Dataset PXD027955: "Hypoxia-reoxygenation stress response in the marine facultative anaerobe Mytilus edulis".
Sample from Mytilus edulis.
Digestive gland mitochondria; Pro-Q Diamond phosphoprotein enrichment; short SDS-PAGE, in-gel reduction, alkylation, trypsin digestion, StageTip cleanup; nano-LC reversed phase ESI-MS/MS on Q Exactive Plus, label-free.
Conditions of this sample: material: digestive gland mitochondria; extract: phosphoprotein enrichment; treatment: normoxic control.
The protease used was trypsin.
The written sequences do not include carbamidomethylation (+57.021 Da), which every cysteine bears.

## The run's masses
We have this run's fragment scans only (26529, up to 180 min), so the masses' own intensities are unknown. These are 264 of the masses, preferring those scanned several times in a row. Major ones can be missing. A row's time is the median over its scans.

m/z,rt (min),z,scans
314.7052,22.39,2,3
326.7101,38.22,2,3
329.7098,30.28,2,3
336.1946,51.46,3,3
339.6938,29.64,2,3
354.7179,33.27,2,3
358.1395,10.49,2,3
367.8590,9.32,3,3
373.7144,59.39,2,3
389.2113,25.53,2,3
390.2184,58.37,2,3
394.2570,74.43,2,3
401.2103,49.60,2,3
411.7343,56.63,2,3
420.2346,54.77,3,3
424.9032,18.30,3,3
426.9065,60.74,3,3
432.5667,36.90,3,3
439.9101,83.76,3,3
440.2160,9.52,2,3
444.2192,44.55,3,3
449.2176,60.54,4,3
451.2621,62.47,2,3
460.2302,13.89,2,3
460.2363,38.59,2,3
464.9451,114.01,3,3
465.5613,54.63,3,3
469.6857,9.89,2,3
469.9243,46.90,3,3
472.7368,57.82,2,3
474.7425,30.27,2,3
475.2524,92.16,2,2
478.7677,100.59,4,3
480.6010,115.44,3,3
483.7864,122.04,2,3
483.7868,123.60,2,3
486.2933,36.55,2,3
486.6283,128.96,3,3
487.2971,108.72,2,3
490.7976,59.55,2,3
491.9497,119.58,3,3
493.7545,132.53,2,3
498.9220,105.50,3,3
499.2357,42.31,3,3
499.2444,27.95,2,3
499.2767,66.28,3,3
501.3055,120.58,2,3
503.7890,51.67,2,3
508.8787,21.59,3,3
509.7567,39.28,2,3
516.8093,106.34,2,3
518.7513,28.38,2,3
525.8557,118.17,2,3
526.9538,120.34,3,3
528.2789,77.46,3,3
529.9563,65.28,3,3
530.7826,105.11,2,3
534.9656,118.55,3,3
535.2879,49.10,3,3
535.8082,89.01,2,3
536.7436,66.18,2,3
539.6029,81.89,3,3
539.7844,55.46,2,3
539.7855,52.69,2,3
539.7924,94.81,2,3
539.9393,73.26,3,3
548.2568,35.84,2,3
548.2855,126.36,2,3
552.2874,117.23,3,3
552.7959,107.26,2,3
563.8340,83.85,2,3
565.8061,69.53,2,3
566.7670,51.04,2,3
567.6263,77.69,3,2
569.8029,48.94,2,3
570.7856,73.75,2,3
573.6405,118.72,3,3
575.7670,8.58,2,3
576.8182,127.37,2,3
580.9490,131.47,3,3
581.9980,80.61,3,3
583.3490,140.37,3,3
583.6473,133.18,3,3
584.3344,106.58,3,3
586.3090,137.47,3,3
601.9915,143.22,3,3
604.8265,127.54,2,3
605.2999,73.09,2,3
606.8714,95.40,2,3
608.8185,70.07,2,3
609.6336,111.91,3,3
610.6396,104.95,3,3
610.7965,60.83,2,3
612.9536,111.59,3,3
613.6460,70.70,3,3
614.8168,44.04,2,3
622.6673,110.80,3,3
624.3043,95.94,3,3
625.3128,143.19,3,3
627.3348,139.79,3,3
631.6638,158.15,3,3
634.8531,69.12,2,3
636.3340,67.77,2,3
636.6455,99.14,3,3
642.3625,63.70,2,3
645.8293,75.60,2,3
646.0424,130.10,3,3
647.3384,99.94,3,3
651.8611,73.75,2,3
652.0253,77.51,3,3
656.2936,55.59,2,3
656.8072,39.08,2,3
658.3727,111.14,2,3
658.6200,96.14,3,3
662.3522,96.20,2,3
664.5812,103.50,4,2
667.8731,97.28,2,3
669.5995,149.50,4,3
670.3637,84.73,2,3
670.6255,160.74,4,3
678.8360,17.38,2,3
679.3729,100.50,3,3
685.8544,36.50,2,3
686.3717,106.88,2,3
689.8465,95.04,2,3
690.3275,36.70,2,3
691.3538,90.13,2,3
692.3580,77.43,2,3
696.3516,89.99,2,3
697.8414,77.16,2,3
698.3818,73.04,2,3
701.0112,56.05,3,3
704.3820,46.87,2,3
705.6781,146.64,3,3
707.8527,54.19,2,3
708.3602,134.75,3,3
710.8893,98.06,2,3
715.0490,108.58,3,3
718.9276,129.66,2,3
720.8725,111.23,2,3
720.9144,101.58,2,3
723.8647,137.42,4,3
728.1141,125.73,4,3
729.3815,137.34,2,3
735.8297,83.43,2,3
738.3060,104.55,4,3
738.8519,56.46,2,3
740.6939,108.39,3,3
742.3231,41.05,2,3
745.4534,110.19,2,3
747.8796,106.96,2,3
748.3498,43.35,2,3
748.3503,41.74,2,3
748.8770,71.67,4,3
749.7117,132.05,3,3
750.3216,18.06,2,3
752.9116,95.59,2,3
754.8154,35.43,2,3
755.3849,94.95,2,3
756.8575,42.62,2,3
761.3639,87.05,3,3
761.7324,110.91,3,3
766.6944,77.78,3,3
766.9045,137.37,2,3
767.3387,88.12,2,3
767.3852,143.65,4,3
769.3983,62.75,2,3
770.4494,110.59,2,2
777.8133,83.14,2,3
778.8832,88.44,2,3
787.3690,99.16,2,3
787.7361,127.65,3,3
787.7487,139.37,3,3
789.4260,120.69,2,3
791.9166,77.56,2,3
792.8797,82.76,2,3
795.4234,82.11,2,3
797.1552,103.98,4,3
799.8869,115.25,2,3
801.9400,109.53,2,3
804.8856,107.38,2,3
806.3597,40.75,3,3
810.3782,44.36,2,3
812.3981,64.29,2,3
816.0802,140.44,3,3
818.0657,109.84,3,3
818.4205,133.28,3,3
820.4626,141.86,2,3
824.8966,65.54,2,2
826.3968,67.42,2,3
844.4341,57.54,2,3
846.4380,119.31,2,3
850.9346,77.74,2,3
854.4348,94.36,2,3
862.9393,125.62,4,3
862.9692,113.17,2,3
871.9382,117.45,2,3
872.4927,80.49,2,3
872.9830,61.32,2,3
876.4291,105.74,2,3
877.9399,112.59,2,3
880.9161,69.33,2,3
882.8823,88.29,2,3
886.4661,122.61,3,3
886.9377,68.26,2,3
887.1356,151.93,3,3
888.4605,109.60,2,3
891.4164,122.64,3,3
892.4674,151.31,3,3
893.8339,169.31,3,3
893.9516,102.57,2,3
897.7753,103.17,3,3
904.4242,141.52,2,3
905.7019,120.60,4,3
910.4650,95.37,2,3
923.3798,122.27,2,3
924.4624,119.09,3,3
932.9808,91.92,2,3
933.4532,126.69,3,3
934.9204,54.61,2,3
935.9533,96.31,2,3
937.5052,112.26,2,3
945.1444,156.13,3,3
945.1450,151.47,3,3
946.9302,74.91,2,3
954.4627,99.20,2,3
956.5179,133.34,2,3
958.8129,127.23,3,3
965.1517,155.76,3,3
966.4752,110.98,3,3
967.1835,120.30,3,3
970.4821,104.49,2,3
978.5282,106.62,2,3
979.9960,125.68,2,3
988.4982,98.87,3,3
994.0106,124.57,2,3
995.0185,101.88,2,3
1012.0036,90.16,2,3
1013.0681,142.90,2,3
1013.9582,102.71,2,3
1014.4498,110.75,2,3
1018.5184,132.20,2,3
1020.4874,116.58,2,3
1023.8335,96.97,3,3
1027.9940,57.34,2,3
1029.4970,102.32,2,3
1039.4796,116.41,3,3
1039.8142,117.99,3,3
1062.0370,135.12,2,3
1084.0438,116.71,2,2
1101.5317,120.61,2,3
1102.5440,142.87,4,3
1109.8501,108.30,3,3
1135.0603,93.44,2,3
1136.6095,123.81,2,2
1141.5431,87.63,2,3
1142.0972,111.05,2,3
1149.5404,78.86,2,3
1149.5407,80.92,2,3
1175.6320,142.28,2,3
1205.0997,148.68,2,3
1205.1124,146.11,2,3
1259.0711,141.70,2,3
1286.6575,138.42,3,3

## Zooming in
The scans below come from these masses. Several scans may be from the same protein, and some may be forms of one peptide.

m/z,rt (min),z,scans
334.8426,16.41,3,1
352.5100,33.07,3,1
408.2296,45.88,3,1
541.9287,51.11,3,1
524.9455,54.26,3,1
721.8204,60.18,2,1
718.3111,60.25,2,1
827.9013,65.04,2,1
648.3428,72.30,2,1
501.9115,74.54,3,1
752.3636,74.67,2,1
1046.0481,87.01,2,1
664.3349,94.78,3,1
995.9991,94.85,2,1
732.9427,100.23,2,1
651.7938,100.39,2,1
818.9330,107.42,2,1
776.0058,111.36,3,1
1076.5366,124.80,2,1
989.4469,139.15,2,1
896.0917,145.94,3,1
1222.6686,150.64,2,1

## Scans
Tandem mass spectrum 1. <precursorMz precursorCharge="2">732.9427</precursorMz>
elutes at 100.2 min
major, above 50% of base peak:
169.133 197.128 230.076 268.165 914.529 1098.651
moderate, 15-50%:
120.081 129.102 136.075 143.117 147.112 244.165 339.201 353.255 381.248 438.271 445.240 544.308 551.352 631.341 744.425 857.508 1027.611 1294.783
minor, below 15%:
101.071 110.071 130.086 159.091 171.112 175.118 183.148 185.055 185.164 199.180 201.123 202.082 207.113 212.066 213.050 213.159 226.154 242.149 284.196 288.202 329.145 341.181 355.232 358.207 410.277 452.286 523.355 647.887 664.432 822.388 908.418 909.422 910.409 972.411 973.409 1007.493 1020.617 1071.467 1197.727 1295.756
Proposed peptides: {"AVPVALGLISVSNPK": 0.99}
Protein: 26S proteasome non-ATPase regulatory subunit 2 (MEDL_37370, A0A8S3T0I4)
Annotated peaks:
268.165 b3+
169.133 internal-VP-CO
914.529 y9+
197.128 internal-VP
1098.651 y11+
631.341 y6+
744.425 y7+
1027.611 y10+
244.165 y2+
129.102 y1-H2O+
445.240 y4+
143.117 a2+
438.271 b5+
857.508 y8+
381.248 internal-PVAL
147.112 y1+
551.352 b6+
544.308 y5+
1294.783 y13+
358.207 y3+
130.086 y1-NH3+
1197.727 y12+
171.112 b2+
226.154 y2-H2O+
647.887 y13++
242.149 internal-ALG
201.123 internal-IS
523.355 a6+
202.082 internal-SN
355.232 internal-ALGL
410.277 a5+
341.181 y3-NH3+
284.196 internal-VAL

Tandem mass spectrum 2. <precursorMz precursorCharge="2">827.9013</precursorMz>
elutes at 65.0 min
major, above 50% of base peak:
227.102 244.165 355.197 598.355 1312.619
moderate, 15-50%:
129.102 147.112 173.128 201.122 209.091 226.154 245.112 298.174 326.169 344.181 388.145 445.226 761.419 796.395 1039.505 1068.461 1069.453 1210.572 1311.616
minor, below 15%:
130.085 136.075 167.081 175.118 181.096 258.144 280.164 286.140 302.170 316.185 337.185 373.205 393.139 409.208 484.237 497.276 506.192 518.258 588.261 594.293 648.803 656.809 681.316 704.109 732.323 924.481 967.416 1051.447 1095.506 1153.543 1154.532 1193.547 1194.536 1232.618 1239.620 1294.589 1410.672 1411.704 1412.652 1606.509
Proposed peptides: {"[Acetyl]-TTVTGNDYYPKEPK": 0.99}
Protein: SLC29A1_2_3 (MEDL_45621, A0A8S3THK0)
Annotated peaks:
598.355 y5+
227.102 b2-H2O+
244.165 y2+
355.197 y3-H2O+
1312.619 y11+ iso1
1311.616 y11+
226.154 y2-H2O+
326.169 b3-H2O+
1210.572 y10+
129.102 y1-H2O+
344.181 b3+
761.419 y6+
201.122 internal-TV
173.128 internal-TV-CO
388.145 internal-TGND
245.112 b2+
445.226 b4+
147.112 y1+
1039.505 y8+
924.481 y7+
136.075 imm Y
1153.543 y9+
316.185 a3+
302.170 internal-TVT
518.258 internal-YPKE
1410.672 y12+
1294.589 y11-NH3+
258.144 internal-KE
393.139 internal-NDY
373.205 y3+
1193.547 y10-NH3+
484.237 b5-H2O+
130.085 y1-NH3+

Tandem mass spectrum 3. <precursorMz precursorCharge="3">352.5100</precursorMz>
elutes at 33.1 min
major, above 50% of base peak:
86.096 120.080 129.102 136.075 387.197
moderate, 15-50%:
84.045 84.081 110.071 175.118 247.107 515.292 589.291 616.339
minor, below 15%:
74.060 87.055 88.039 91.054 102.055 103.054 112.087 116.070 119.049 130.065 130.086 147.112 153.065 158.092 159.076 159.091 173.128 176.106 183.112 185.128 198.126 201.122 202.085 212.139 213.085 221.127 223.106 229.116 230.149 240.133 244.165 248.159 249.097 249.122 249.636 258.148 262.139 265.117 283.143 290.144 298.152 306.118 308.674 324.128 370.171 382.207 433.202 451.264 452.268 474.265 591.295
Proposed peptides: {"EYFTKPDR": 0.99}
Protein: CD109 (MEDL_2887, A0A8S3PUP2)
Annotated peaks:
120.080 imm F
387.197 y3+
136.075 imm Y
175.118 y1+
84.081 imm K-NH3
84.045 imm E-H2O
515.292 y4+
616.339 y5+
308.674 y5++
221.127 internal-FT-CO
230.149 internal-TK
382.207 y6++
258.148 y4++
265.117 a2+
102.055 a1+
249.636 y4-NH3++
370.171 y3-NH3+
290.144 y2+
88.039 imm D
249.122 internal-FT
212.139 internal-TK-H2O
158.092 y1-NH3+
74.060 imm T
213.085 internal-PD
112.087 imm R-NH3

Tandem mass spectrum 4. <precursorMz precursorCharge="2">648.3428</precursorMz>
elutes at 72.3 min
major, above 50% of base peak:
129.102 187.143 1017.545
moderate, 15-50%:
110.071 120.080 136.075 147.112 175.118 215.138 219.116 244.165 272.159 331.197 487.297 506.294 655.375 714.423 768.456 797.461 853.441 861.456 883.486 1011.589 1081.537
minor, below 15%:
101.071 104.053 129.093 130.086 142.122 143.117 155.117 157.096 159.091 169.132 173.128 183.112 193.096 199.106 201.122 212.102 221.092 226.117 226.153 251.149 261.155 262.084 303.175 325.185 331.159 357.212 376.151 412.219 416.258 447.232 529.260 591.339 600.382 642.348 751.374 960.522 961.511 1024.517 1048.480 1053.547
Proposed peptides: {"TLGYM[Oxidation]NIALQR": 0.99}
Protein: CD109 (MEDL_2887, A0A8S3PUP2)
Annotated peaks:
187.143 a2+
1017.545 y9-CH4SO+
487.297 y4+
244.165 a3+
714.423 y6+
136.075 imm Y
1081.537 y9+
175.118 y1+
215.138 b2+
797.461 y7-CH4SO+
861.456 y7+
272.159 b3+
101.071 imm Q
193.096 internal-GY-CO
416.258 y3+
960.522 y8-CH4SO+
600.382 y5+
303.175 y2+
104.053 imm M
1024.517 y8+
221.092 internal-GY
262.084 internal-M[Oxidation]N
Probably co-isolated: DGIKDLPNISPK/2 at m/z 648.86, with y1+ 147.112, y3+ 331.197, b5+ 529.260, y6+ 655.375, y7+ 768.456, b8+ 853.441, y8+ 883.486, b10+ 1053.547

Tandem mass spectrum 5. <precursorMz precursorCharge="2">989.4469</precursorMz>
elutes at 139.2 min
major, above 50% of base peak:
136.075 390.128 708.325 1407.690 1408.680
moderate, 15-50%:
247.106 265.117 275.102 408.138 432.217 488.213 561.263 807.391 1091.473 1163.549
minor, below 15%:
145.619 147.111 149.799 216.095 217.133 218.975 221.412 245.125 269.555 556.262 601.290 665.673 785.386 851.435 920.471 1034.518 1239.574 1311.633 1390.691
Proposed peptides: {"EYDYPFENLVFEGGGNK": 0.99}
Protein: Uncharacterized protein (MEDL_35610, A0A8S3SUQ1)
Annotated peaks:
1407.690 y13+
708.325 y7+
390.128 b3-H2O+
136.075 imm Y
275.102 b2-H2O+
807.391 y8+
265.117 a2+
432.217 y5+
561.263 y6+
408.138 b3+
1163.549 y11+
488.213 internal-PFEN
245.125 internal-PF
920.471 y9+
1034.518 y10+
217.133 internal-PF-CO
601.290 internal-PFENL
147.111 y1+

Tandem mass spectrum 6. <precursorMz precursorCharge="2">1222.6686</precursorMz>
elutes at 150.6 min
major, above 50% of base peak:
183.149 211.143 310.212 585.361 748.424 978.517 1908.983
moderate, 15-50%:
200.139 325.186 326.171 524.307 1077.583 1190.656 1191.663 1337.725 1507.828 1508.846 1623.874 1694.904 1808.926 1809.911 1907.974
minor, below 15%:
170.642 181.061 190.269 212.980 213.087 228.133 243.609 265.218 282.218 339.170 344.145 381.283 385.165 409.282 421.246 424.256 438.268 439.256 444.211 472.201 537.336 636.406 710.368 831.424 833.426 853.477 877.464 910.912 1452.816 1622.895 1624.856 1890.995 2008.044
Proposed peptides: {"NLPLVVDADGLFLVTEYPDLIK": 0.99}
Protein: ATP-dependent (S)-NAD(P)H-hydrate dehydratase (MEDL_22262, A0A8S3RT37)
Annotated peaks:
585.361 y5+
310.212 internal-PLV
211.143 internal-LP
748.424 y6+
978.517 y8+
1908.983 y17+ iso1
183.149 internal-LP-CO
1337.725 y11+
1077.583 y9+
325.186 b3+
1507.828 y13+
326.171 internal-PDL
524.307 internal-PLVVD
1808.926 y16+
200.139 a2+
1191.663 y10+ iso1
1907.974 y17+
1190.656 y10+
409.282 internal-PLVV
537.336 b5+
1890.995 y17-NH3+
877.464 y7+
228.133 b2+
213.087 internal-PD
1622.895 y14+
636.406 b6+
438.268 b4+
439.256 internal-PDLI
421.246 b4-NH3+

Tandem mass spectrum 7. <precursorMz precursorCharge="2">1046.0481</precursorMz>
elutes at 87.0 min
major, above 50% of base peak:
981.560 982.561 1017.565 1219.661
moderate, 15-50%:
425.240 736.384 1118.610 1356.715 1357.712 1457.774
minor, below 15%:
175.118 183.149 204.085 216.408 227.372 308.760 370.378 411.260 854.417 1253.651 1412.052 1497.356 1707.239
Proposed peptides: {"SITGFQTHTTPVLLAYGER": 0.90}
Protein: 26S proteasome non-ATPase regulatory subunit 2 (MEDL_37370, A0A8S3T0I4)
Annotated peaks:
1017.565 y9+
1219.661 y11+
1357.712 y12+ iso1
1356.715 y12+
1457.774 y13+
1118.610 y10+
854.417 b8-H2O+
175.118 y1+
411.260 internal-TPVL

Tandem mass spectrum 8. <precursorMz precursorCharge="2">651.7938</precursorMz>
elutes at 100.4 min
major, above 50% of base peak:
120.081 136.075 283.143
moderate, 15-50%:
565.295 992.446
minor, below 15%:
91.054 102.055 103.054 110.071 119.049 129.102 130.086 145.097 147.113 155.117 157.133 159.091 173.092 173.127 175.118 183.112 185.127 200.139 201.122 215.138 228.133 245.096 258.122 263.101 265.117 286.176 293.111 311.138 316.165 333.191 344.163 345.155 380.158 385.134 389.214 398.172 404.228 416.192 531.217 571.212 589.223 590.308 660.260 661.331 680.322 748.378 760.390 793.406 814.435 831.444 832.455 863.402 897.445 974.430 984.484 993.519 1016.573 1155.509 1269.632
Proposed peptides: {"FYEDSAWAWK": 0.99}
Protein: CD109 (MEDL_2887, A0A8S3PUP2)
Annotated peaks:
120.081 imm F
136.075 imm Y
283.143 a2+
992.446 y8+
333.191 y2+
159.091 imm W
404.228 y3+
863.402 y7+
311.138 b2+
147.113 y1+
590.308 y4+
129.102 y1-H2O+
748.378 y6+
130.086 y1-NH3+
1155.509 y9+
265.117 internal-YE-CO
974.430 y8-H2O+
258.122 internal-AW
102.055 imm E
316.165 y2-NH3+
293.111 internal-YE
416.192 internal-SAWA
345.155 internal-SAW
Probably co-isolated: FYSLLDPSYAK/2 at m/z 652.33, with b3+ 398.172, y5+ 565.295, y6+ 680.322, y7+ 793.406, y9+ 993.519

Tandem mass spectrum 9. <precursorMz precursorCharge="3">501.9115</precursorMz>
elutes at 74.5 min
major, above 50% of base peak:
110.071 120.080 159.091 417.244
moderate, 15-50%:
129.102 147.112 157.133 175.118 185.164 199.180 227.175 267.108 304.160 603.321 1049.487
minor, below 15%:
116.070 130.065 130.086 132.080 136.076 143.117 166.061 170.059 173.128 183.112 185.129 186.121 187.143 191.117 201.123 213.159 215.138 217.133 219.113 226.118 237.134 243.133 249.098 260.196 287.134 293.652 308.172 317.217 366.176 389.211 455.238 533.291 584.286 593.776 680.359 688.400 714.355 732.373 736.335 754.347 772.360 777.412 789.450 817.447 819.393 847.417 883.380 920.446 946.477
Proposed peptides: {"FAVHETSEWLER": 0.99}
Protein: ATP-dependent (S)-NAD(P)H-hydrate dehydratase (MEDL_22262, A0A8S3RT37)
Annotated peaks:
120.080 imm F
159.091 imm W
110.071 imm H
417.244 y3+
603.321 y4+
175.118 y1+
304.160 y2+
267.108 internal-HE
1049.487 y8+
920.446 y7+
191.117 a2+
237.134 internal-VH
593.776 y9++
455.238 b4+
249.098 internal-HE-H2O
293.652 y4-NH3++
219.113 b2+
584.286 b5+
308.172 internal-AVH
819.393 y6+
287.134 y2-NH3+
215.138 internal-LE-CO
366.176 internal-VHE
243.133 internal-LE
714.355 y5-H2O+
754.347 b7-H2O+
772.360 b7+

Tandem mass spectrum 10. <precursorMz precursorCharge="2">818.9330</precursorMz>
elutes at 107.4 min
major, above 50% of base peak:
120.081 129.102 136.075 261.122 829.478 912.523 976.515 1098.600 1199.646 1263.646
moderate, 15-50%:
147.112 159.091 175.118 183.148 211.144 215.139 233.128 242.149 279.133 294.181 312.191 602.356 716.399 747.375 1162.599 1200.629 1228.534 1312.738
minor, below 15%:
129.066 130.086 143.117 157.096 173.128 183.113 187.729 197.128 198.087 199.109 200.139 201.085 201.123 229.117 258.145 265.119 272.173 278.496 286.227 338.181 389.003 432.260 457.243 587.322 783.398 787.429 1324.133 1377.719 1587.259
Proposed peptides: {"YPLTWM[Oxidation]INGIAVSR": 0.99}
Protein: CD109 (MEDL_2887, A0A8S3PUP2)
Annotated peaks:
136.075 imm Y
1199.646 y11-CH4SO+
261.122 b2+
1098.600 y10-CH4SO+
912.523 y9-CH4SO+
1263.646 y11+
829.478 y8+
976.515 y9+
716.399 y7+
1312.738 y12-CH4SO+
159.091 imm W
1162.599 y10+
175.118 y1+
233.128 a2+
312.191 internal-PLT
294.181 internal-PLT-H2O
242.149 internal-GIA
602.356 y6+
432.260 y4+
457.243 b4-H2O+
258.145 internal-AVS

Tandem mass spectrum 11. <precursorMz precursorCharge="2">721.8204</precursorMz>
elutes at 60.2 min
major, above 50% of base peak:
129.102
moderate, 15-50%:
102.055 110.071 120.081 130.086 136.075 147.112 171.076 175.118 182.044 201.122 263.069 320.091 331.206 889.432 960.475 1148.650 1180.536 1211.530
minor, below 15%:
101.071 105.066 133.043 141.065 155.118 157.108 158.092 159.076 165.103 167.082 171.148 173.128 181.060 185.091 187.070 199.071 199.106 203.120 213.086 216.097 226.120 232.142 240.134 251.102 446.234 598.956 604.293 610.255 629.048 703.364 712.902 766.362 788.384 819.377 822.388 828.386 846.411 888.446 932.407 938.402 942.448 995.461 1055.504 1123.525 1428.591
Proposed peptides: {"DM[Oxidation]GYATNEVDVGR": 0.90}
Protein: CPVL (MEDL_54204, A0A8S3U6L3)
Annotated peaks:
136.075 imm Y
175.118 y1+
960.475 y9+
889.432 y8+
1180.536 y11+
102.055 imm E
263.069 b2+
331.206 y3+
320.091 b3+
788.384 y7+
199.071 b2-CH4SO+
157.108 y1-H2O+
1123.525 y10+
158.092 y1-NH3+
942.448 y9-H2O+
446.234 y4+
232.142 y2+

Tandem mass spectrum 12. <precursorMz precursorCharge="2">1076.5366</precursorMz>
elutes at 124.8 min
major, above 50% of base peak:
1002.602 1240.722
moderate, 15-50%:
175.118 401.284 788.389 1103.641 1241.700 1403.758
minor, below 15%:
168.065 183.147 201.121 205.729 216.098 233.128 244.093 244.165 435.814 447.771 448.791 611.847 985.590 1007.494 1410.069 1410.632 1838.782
Proposed peptides: {"ADGVENYYHTPYLIDLIR": 0.90}
Protein: CD109 (MEDL_2887, A0A8S3PUP2)
Annotated peaks:
1002.602 y8+
1240.722 y10+
1103.641 y9+
1403.758 y11+
175.118 y1+
401.284 y3+
985.590 y8-NH3+
244.093 b3+
611.847 y10-H2O++
216.098 a3+

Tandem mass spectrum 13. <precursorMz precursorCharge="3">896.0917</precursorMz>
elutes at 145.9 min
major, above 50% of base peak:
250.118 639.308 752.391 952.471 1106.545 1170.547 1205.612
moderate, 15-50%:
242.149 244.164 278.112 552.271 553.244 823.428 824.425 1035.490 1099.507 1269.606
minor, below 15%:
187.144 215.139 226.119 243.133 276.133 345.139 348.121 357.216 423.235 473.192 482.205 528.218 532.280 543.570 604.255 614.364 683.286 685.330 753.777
Proposed peptides: {"NYFGAFASTQDTLVAM[Oxidation]EALSEFTR picked at isotope +1": 0.98}
Protein: CD109 (MEDL_2887, A0A8S3PUP2)
Annotated peaks:
1106.545 y10-CH4SO+
639.308 y5+
1170.547 y10+
250.118 a2+
1205.612 y11-CH4SO+
952.471 y8+
752.391 y6+
1269.606 y11+
824.425 y7+ iso1
823.428 y7+
278.112 b2+
1099.507 y9+
552.271 y4+
553.244 b5+
215.139 internal-TL
683.286 b6-NH3+
187.144 internal-TL-CO
348.121 internal-AM[Oxidation]E
345.139 internal-TQD
423.235 y3+
276.133 internal-FGA
482.205 b4+

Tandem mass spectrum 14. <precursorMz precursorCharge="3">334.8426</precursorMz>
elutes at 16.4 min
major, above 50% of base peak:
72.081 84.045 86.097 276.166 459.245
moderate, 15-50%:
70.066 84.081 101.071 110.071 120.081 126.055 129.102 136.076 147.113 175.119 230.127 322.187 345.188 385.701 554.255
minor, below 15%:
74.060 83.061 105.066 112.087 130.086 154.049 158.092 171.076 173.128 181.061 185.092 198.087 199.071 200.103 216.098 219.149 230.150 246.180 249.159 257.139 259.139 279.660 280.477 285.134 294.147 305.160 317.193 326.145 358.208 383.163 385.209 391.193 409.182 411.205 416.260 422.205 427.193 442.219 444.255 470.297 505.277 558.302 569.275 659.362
Proposed peptides: {"QSQTVHFR": 0.99}
Protein: CD109 (MEDL_2887, A0A8S3PUP2)
Annotated peaks:
72.081 imm V
459.245 y3+
84.045 imm Q-NH3
110.071 imm H
322.187 y2+
230.127 y3++
120.081 imm F
175.119 y1+
385.701 y6-NH3++
101.071 a1+
74.060 imm T
198.087 b2-H2O+
659.362 y5+
158.092 y1-NH3+
199.071 b2-NH3+
285.134 internal-HF
305.160 y2-NH3+
427.193 b4-H2O+
442.219 y3-NH3+
112.087 imm R-NH3
326.145 b3-H2O+
216.098 b2+
385.209 y6-H2O++
279.660 y4++
257.139 internal-HF-CO

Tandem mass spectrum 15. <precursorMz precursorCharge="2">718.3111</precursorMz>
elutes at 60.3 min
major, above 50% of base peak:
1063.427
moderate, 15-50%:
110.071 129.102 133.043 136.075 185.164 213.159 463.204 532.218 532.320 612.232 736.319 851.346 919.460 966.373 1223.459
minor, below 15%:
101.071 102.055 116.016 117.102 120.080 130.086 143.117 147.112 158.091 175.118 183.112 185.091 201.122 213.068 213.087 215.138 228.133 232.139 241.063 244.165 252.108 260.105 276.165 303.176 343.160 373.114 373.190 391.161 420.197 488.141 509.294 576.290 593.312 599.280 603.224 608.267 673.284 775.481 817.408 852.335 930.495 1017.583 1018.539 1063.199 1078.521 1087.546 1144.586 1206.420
Proposed peptides: {"IVCPDDCLCAGR": 0.99}
Protein: Uncharacterized protein (MEDL_62856, A0A8S3V091)
Annotated peaks:
1063.427 y9+
133.043 imm C(cam)
185.164 a2+
1223.459 y10+
736.319 y6+
851.346 y7+
213.159 b2+
966.373 y8+
532.218 y9++
463.204 y4+
612.232 y10++
603.224 y10-H2O++
175.118 y1+
576.290 y5+
373.190 b3+
303.176 y3+
232.139 y2+
488.141 internal-CPDD
373.114 internal-CPD
1206.420 y10-NH3+
260.105 internal-VC
213.087 internal-PD
185.091 internal-PD-CO
158.091 y1-NH3+

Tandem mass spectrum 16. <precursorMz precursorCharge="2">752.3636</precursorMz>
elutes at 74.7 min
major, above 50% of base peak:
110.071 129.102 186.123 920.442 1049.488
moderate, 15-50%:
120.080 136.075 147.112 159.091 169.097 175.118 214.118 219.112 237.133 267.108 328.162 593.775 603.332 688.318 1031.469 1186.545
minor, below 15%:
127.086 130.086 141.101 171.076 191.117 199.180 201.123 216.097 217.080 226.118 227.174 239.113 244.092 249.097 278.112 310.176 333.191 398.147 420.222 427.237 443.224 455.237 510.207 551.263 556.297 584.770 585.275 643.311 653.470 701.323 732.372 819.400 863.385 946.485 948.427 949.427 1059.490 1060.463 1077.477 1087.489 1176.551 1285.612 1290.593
The same neutral mass as scan 9, in a different charge state and at about the same time. Recurring here: that scan's b2+, b4+, y1+, y4+, y6+, y7+, y8+ and y9++.
Proposed peptides: {"FAVHETSEWLER": 0.99}
Protein: ATP-dependent (S)-NAD(P)H-hydrate dehydratase (MEDL_22262, A0A8S3RT37)
Annotated peaks:
1049.488 y8+
110.071 imm H
920.442 y7+
593.775 y9++
1186.545 y9+
120.080 imm F
175.118 y1+
159.091 imm W
267.108 internal-HE
219.112 b2+
603.332 y4+
237.133 internal-VH
1031.469 y8-H2O+
249.097 internal-HE-H2O
819.400 y6+
239.113 internal-HE-CO
191.117 a2+
585.275 y9-H2O++ iso1
1087.489 b9+
584.770 y9-H2O++
455.237 b4+
1059.490 a9+
643.311 y10++
1285.612 y10+
732.372 y5+
217.080 internal-SE

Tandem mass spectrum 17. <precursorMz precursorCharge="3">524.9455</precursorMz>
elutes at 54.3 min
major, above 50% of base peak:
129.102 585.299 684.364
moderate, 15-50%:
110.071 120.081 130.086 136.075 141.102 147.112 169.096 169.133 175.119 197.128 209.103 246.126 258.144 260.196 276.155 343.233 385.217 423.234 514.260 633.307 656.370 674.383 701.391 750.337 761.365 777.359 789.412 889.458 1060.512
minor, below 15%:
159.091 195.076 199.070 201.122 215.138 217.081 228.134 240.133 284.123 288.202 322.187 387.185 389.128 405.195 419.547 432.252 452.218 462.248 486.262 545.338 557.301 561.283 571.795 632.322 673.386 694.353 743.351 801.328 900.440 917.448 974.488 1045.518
Proposed peptides: {"RLDEAVKENLEEK": 0.99}
Protein: ARHGEF12 (MEDL_16250, A0A8S3R9B0)
Annotated peaks:
129.102 y1-H2O+
585.299 b5+
684.364 b6+
514.260 b4+
656.370 a6+
147.112 y1+
130.086 y1-NH3+
761.365 y6+
258.144 y2-H2O+
385.217 b3+
889.458 y7+
276.155 y2+
743.351 y6-H2O+
557.301 a5+
632.322 y5+
387.185 y3-H2O+
462.248 b8-H2O++
486.262 a4+
405.195 y3+

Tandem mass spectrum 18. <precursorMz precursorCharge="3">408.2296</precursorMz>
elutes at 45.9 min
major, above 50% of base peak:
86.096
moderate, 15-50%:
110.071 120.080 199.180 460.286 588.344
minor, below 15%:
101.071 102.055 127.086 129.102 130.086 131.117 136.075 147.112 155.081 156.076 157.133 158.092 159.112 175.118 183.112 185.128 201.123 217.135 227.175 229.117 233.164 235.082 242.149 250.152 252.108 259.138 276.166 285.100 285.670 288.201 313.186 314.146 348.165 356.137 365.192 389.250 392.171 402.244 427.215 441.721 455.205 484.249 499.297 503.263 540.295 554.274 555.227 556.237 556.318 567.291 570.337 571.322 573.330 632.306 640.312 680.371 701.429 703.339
Proposed peptides: {"M[Oxidation]HAVVLGPGLGR": 0.98}
Protein: ATP-dependent (S)-NAD(P)H-hydrate dehydratase (MEDL_22262, A0A8S3RT37)
Annotated peaks:
86.096 imm L/I
110.071 imm H
175.118 y1+
402.244 y4+
556.318 y6+
250.152 y5++
455.205 b4+
499.297 y5+
554.274 b5+
356.137 b3+
158.092 y1-NH3+
285.100 b2+

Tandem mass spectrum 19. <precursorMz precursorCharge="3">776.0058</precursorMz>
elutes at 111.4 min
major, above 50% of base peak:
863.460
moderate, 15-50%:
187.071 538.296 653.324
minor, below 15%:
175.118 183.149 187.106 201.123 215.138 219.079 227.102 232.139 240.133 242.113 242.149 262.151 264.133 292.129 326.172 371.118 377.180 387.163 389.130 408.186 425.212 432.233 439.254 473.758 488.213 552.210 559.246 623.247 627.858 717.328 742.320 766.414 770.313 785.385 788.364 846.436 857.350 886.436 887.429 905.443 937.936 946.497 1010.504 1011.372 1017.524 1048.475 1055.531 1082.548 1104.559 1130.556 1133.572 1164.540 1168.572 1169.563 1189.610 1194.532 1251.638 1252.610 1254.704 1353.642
Proposed peptides: {"GESDPGSYM[Oxidation]AFSAM[Oxidation]PLDIYSR": 0.99}
Protein: CD109 (MEDL_2887, A0A8S3PUP2)
Annotated peaks:
863.460 y7+
538.296 y4+
653.324 y5+
187.071 b2+
1104.559 y10-CH4SO+
326.172 internal-PLD
175.118 y1+
946.497 y8-CH4SO+
766.414 y6+
1010.504 y8+
1011.372 b10+
425.212 y3+
552.210 internal-PGSYM[Oxidation]
432.233 y7++
1168.572 y10+
846.436 y7-NH3+
439.254 internal-PLDI
1251.638 y11-CH4SO+
371.118 b4-H2O+
389.130 b4+
623.247 internal-PGSYM[Oxidation]A
242.113 internal-PGS
408.186 y3-NH3+
262.151 y2+
377.180 internal-AFSA
219.079 internal-M[Oxidation]A

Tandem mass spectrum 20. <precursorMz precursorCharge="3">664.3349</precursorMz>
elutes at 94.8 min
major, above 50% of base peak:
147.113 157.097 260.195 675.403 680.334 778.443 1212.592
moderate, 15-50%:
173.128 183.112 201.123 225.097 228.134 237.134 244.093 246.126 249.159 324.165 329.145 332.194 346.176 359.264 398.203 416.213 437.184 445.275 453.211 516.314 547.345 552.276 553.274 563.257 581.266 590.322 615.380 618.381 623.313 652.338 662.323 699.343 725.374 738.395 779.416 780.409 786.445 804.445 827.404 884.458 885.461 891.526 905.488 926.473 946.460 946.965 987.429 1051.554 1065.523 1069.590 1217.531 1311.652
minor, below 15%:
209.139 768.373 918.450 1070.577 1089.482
Proposed peptides: {"VGADLSHVFCTEGASTVIK": 0.99}
Protein: ATP-dependent (S)-NAD(P)H-hydrate dehydratase (MEDL_22262, A0A8S3RT37)
Annotated peaks:
1212.592 y11+
675.403 y7+
680.334 b7+
157.097 b2+
260.195 y2+
147.113 y1+
804.445 y8+
946.965 y18++ iso1
1065.523 y10+
1311.652 y12+
905.488 y9+
652.338 a7+
547.345 y5+
946.460 y18++
225.097 internal-SH
926.473 b9+
324.165 internal-SHV
453.211 internal-DLSH
228.134 b3+
173.128 internal-LS-CO
244.093 internal-GAD
201.123 internal-LS
662.323 b7-H2O+
359.264 y3+
183.112 internal-LS-H2O
618.381 y6+
237.134 internal-HV
768.373 y14++
209.139 internal-HV-CO

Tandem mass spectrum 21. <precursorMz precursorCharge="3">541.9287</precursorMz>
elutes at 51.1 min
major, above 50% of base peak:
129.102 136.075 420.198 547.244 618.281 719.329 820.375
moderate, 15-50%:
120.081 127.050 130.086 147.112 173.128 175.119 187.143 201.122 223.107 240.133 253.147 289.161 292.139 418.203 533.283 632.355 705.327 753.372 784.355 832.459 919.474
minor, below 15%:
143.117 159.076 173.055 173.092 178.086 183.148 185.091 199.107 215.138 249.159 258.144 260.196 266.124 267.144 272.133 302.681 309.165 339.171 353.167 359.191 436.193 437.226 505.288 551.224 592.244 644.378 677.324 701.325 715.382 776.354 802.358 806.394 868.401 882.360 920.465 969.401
Proposed peptides: {"GDPGHQIVTTAEENR": 0.99}
Protein: UspA domain-containing protein (MEDL_54824, A0A8S3U861)
Annotated peaks:
820.375 y7+
618.281 y5+
719.329 y6+
547.244 y4+
420.198 internal-PGHQ
533.283 internal-PGHQI
289.161 y2+
418.203 y3+
175.119 y1+
705.327 b7+
292.139 internal-PGH
173.055 b2+
592.244 b6+
272.133 y2-NH3+
353.167 b7++
802.358 y7-H2O+

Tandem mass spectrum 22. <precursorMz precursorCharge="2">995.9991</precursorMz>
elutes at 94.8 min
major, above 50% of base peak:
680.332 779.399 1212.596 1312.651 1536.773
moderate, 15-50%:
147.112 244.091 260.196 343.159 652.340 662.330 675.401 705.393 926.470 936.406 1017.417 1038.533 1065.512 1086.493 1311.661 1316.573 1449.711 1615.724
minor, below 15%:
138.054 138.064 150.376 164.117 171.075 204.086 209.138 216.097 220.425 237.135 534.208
Same neutral mass as scan 20, at another charge and at about the same time. Recurring here: scan 20's b7+, b9+, y1+, y2+, y7+, y10+, y11+ and y12+.
Proposed peptides: {"VGADLSHVFCTEGASTVIK": 0.90}
Protein: ATP-dependent (S)-NAD(P)H-hydrate dehydratase (MEDL_22262, A0A8S3RT37)
Annotated peaks:
1212.596 y11+
779.399 b8+
680.332 b7+
147.112 y1+
260.196 y2+
926.470 b9+
662.330 b7-H2O+
1065.512 y10+
1316.573 b12+
652.340 a7+
675.401 y7+
1311.661 y12+
1086.493 b10+
244.091 internal-GAD
343.159 b4+
209.138 internal-HV-CO
216.097 internal-GAS
237.135 internal-HV

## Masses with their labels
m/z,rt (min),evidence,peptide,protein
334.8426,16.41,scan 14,QSQTVHFR,CD109 (A0A8S3PUP2)
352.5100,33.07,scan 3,EYFTKPDR,CD109 (A0A8S3PUP2)
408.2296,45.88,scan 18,M[Oxidation]HAVVLGPGLGR,ATP-dependent (S)-NAD(P)H-hydrate dehydratase (A0A8S3RT37)
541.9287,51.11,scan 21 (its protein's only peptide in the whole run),GDPGHQIVTTAEENR,UspA domain-containing protein (A0A8S3U861) (rests on one peptide)
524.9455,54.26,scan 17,RLDEAVKENLEEK,ARHGEF12 (A0A8S3R9B0)
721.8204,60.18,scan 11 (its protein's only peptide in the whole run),DM[Oxidation]GYATNEVDVGR,CPVL (A0A8S3U6L3) (rests on one peptide)
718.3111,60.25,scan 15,IVCPDDCLCAGR,Uncharacterized protein (A0A8S3V091)
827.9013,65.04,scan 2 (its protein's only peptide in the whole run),[Acetyl]-TTVTGNDYYPKEPK,SLC29A1_2_3 (A0A8S3THK0) (rests on one peptide)
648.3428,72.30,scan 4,TLGYM[Oxidation]NIALQR,CD109 (A0A8S3PUP2)
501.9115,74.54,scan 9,FAVHETSEWLER,ATP-dependent (S)-NAD(P)H-hydrate dehydratase (A0A8S3RT37)
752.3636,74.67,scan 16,FAVHETSEWLER,ATP-dependent (S)-NAD(P)H-hydrate dehydratase (A0A8S3RT37)
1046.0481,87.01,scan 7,SITGFQTHTTPVLLAYGER,26S proteasome non-ATPase regulatory subunit 2 (A0A8S3T0I4)
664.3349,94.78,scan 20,VGADLSHVFCTEGASTVIK,ATP-dependent (S)-NAD(P)H-hydrate dehydratase (A0A8S3RT37)
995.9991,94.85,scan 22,VGADLSHVFCTEGASTVIK,ATP-dependent (S)-NAD(P)H-hydrate dehydratase (A0A8S3RT37)
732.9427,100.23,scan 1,AVPVALGLISVSNPK,26S proteasome non-ATPase regulatory subunit 2 (A0A8S3T0I4)
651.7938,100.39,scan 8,FYEDSAWAWK,CD109 (A0A8S3PUP2)
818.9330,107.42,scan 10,YPLTWM[Oxidation]INGIAVSR,CD109 (A0A8S3PUP2)
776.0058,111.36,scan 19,GESDPGSYM[Oxidation]AFSAM[Oxidation]PLDIYSR,CD109 (A0A8S3PUP2)
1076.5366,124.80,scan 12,ADGVENYYHTPYLIDLIR,CD109 (A0A8S3PUP2)
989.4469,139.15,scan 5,EYDYPFENLVFEGGGNK,Uncharacterized protein (A0A8S3SUQ1)
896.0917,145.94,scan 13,NYFGAFASTQDTLVAM[Oxidation]EALSEFTR picked at isotope +1,CD109 (A0A8S3PUP2)
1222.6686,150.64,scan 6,NLPLVVDADGLFLVTEYPDLIK,ATP-dependent (S)-NAD(P)H-hydrate dehydratase (A0A8S3RT37)

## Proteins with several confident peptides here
- Scans 1 and 7: 2 peptides of 26S proteasome non-ATPase regulatory subunit 2 (MEDL_37370, A0A8S3T0I4). These scans cover residues 698-712 and 870-888 of its 917 residues.
- Scans 3, 4, 8, 10, 12, 13, 14 and 19: 8 peptides of CD109 (MEDL_2887, A0A8S3PUP2). These scans cover residues 178-185, 603-623, 720-737, 748-761, 897-914, 1010-1020 and 1271-1294 of its 1558 residues.
- Scans 6, 9, 16, 18, 20 and 22: 4 peptides of ATP-dependent (S)-NAD(P)H-hydrate dehydratase (MEDL_22262, A0A8S3RT37). These scans cover residues 85-103, 119-142 and 162-183 of its 338 residues.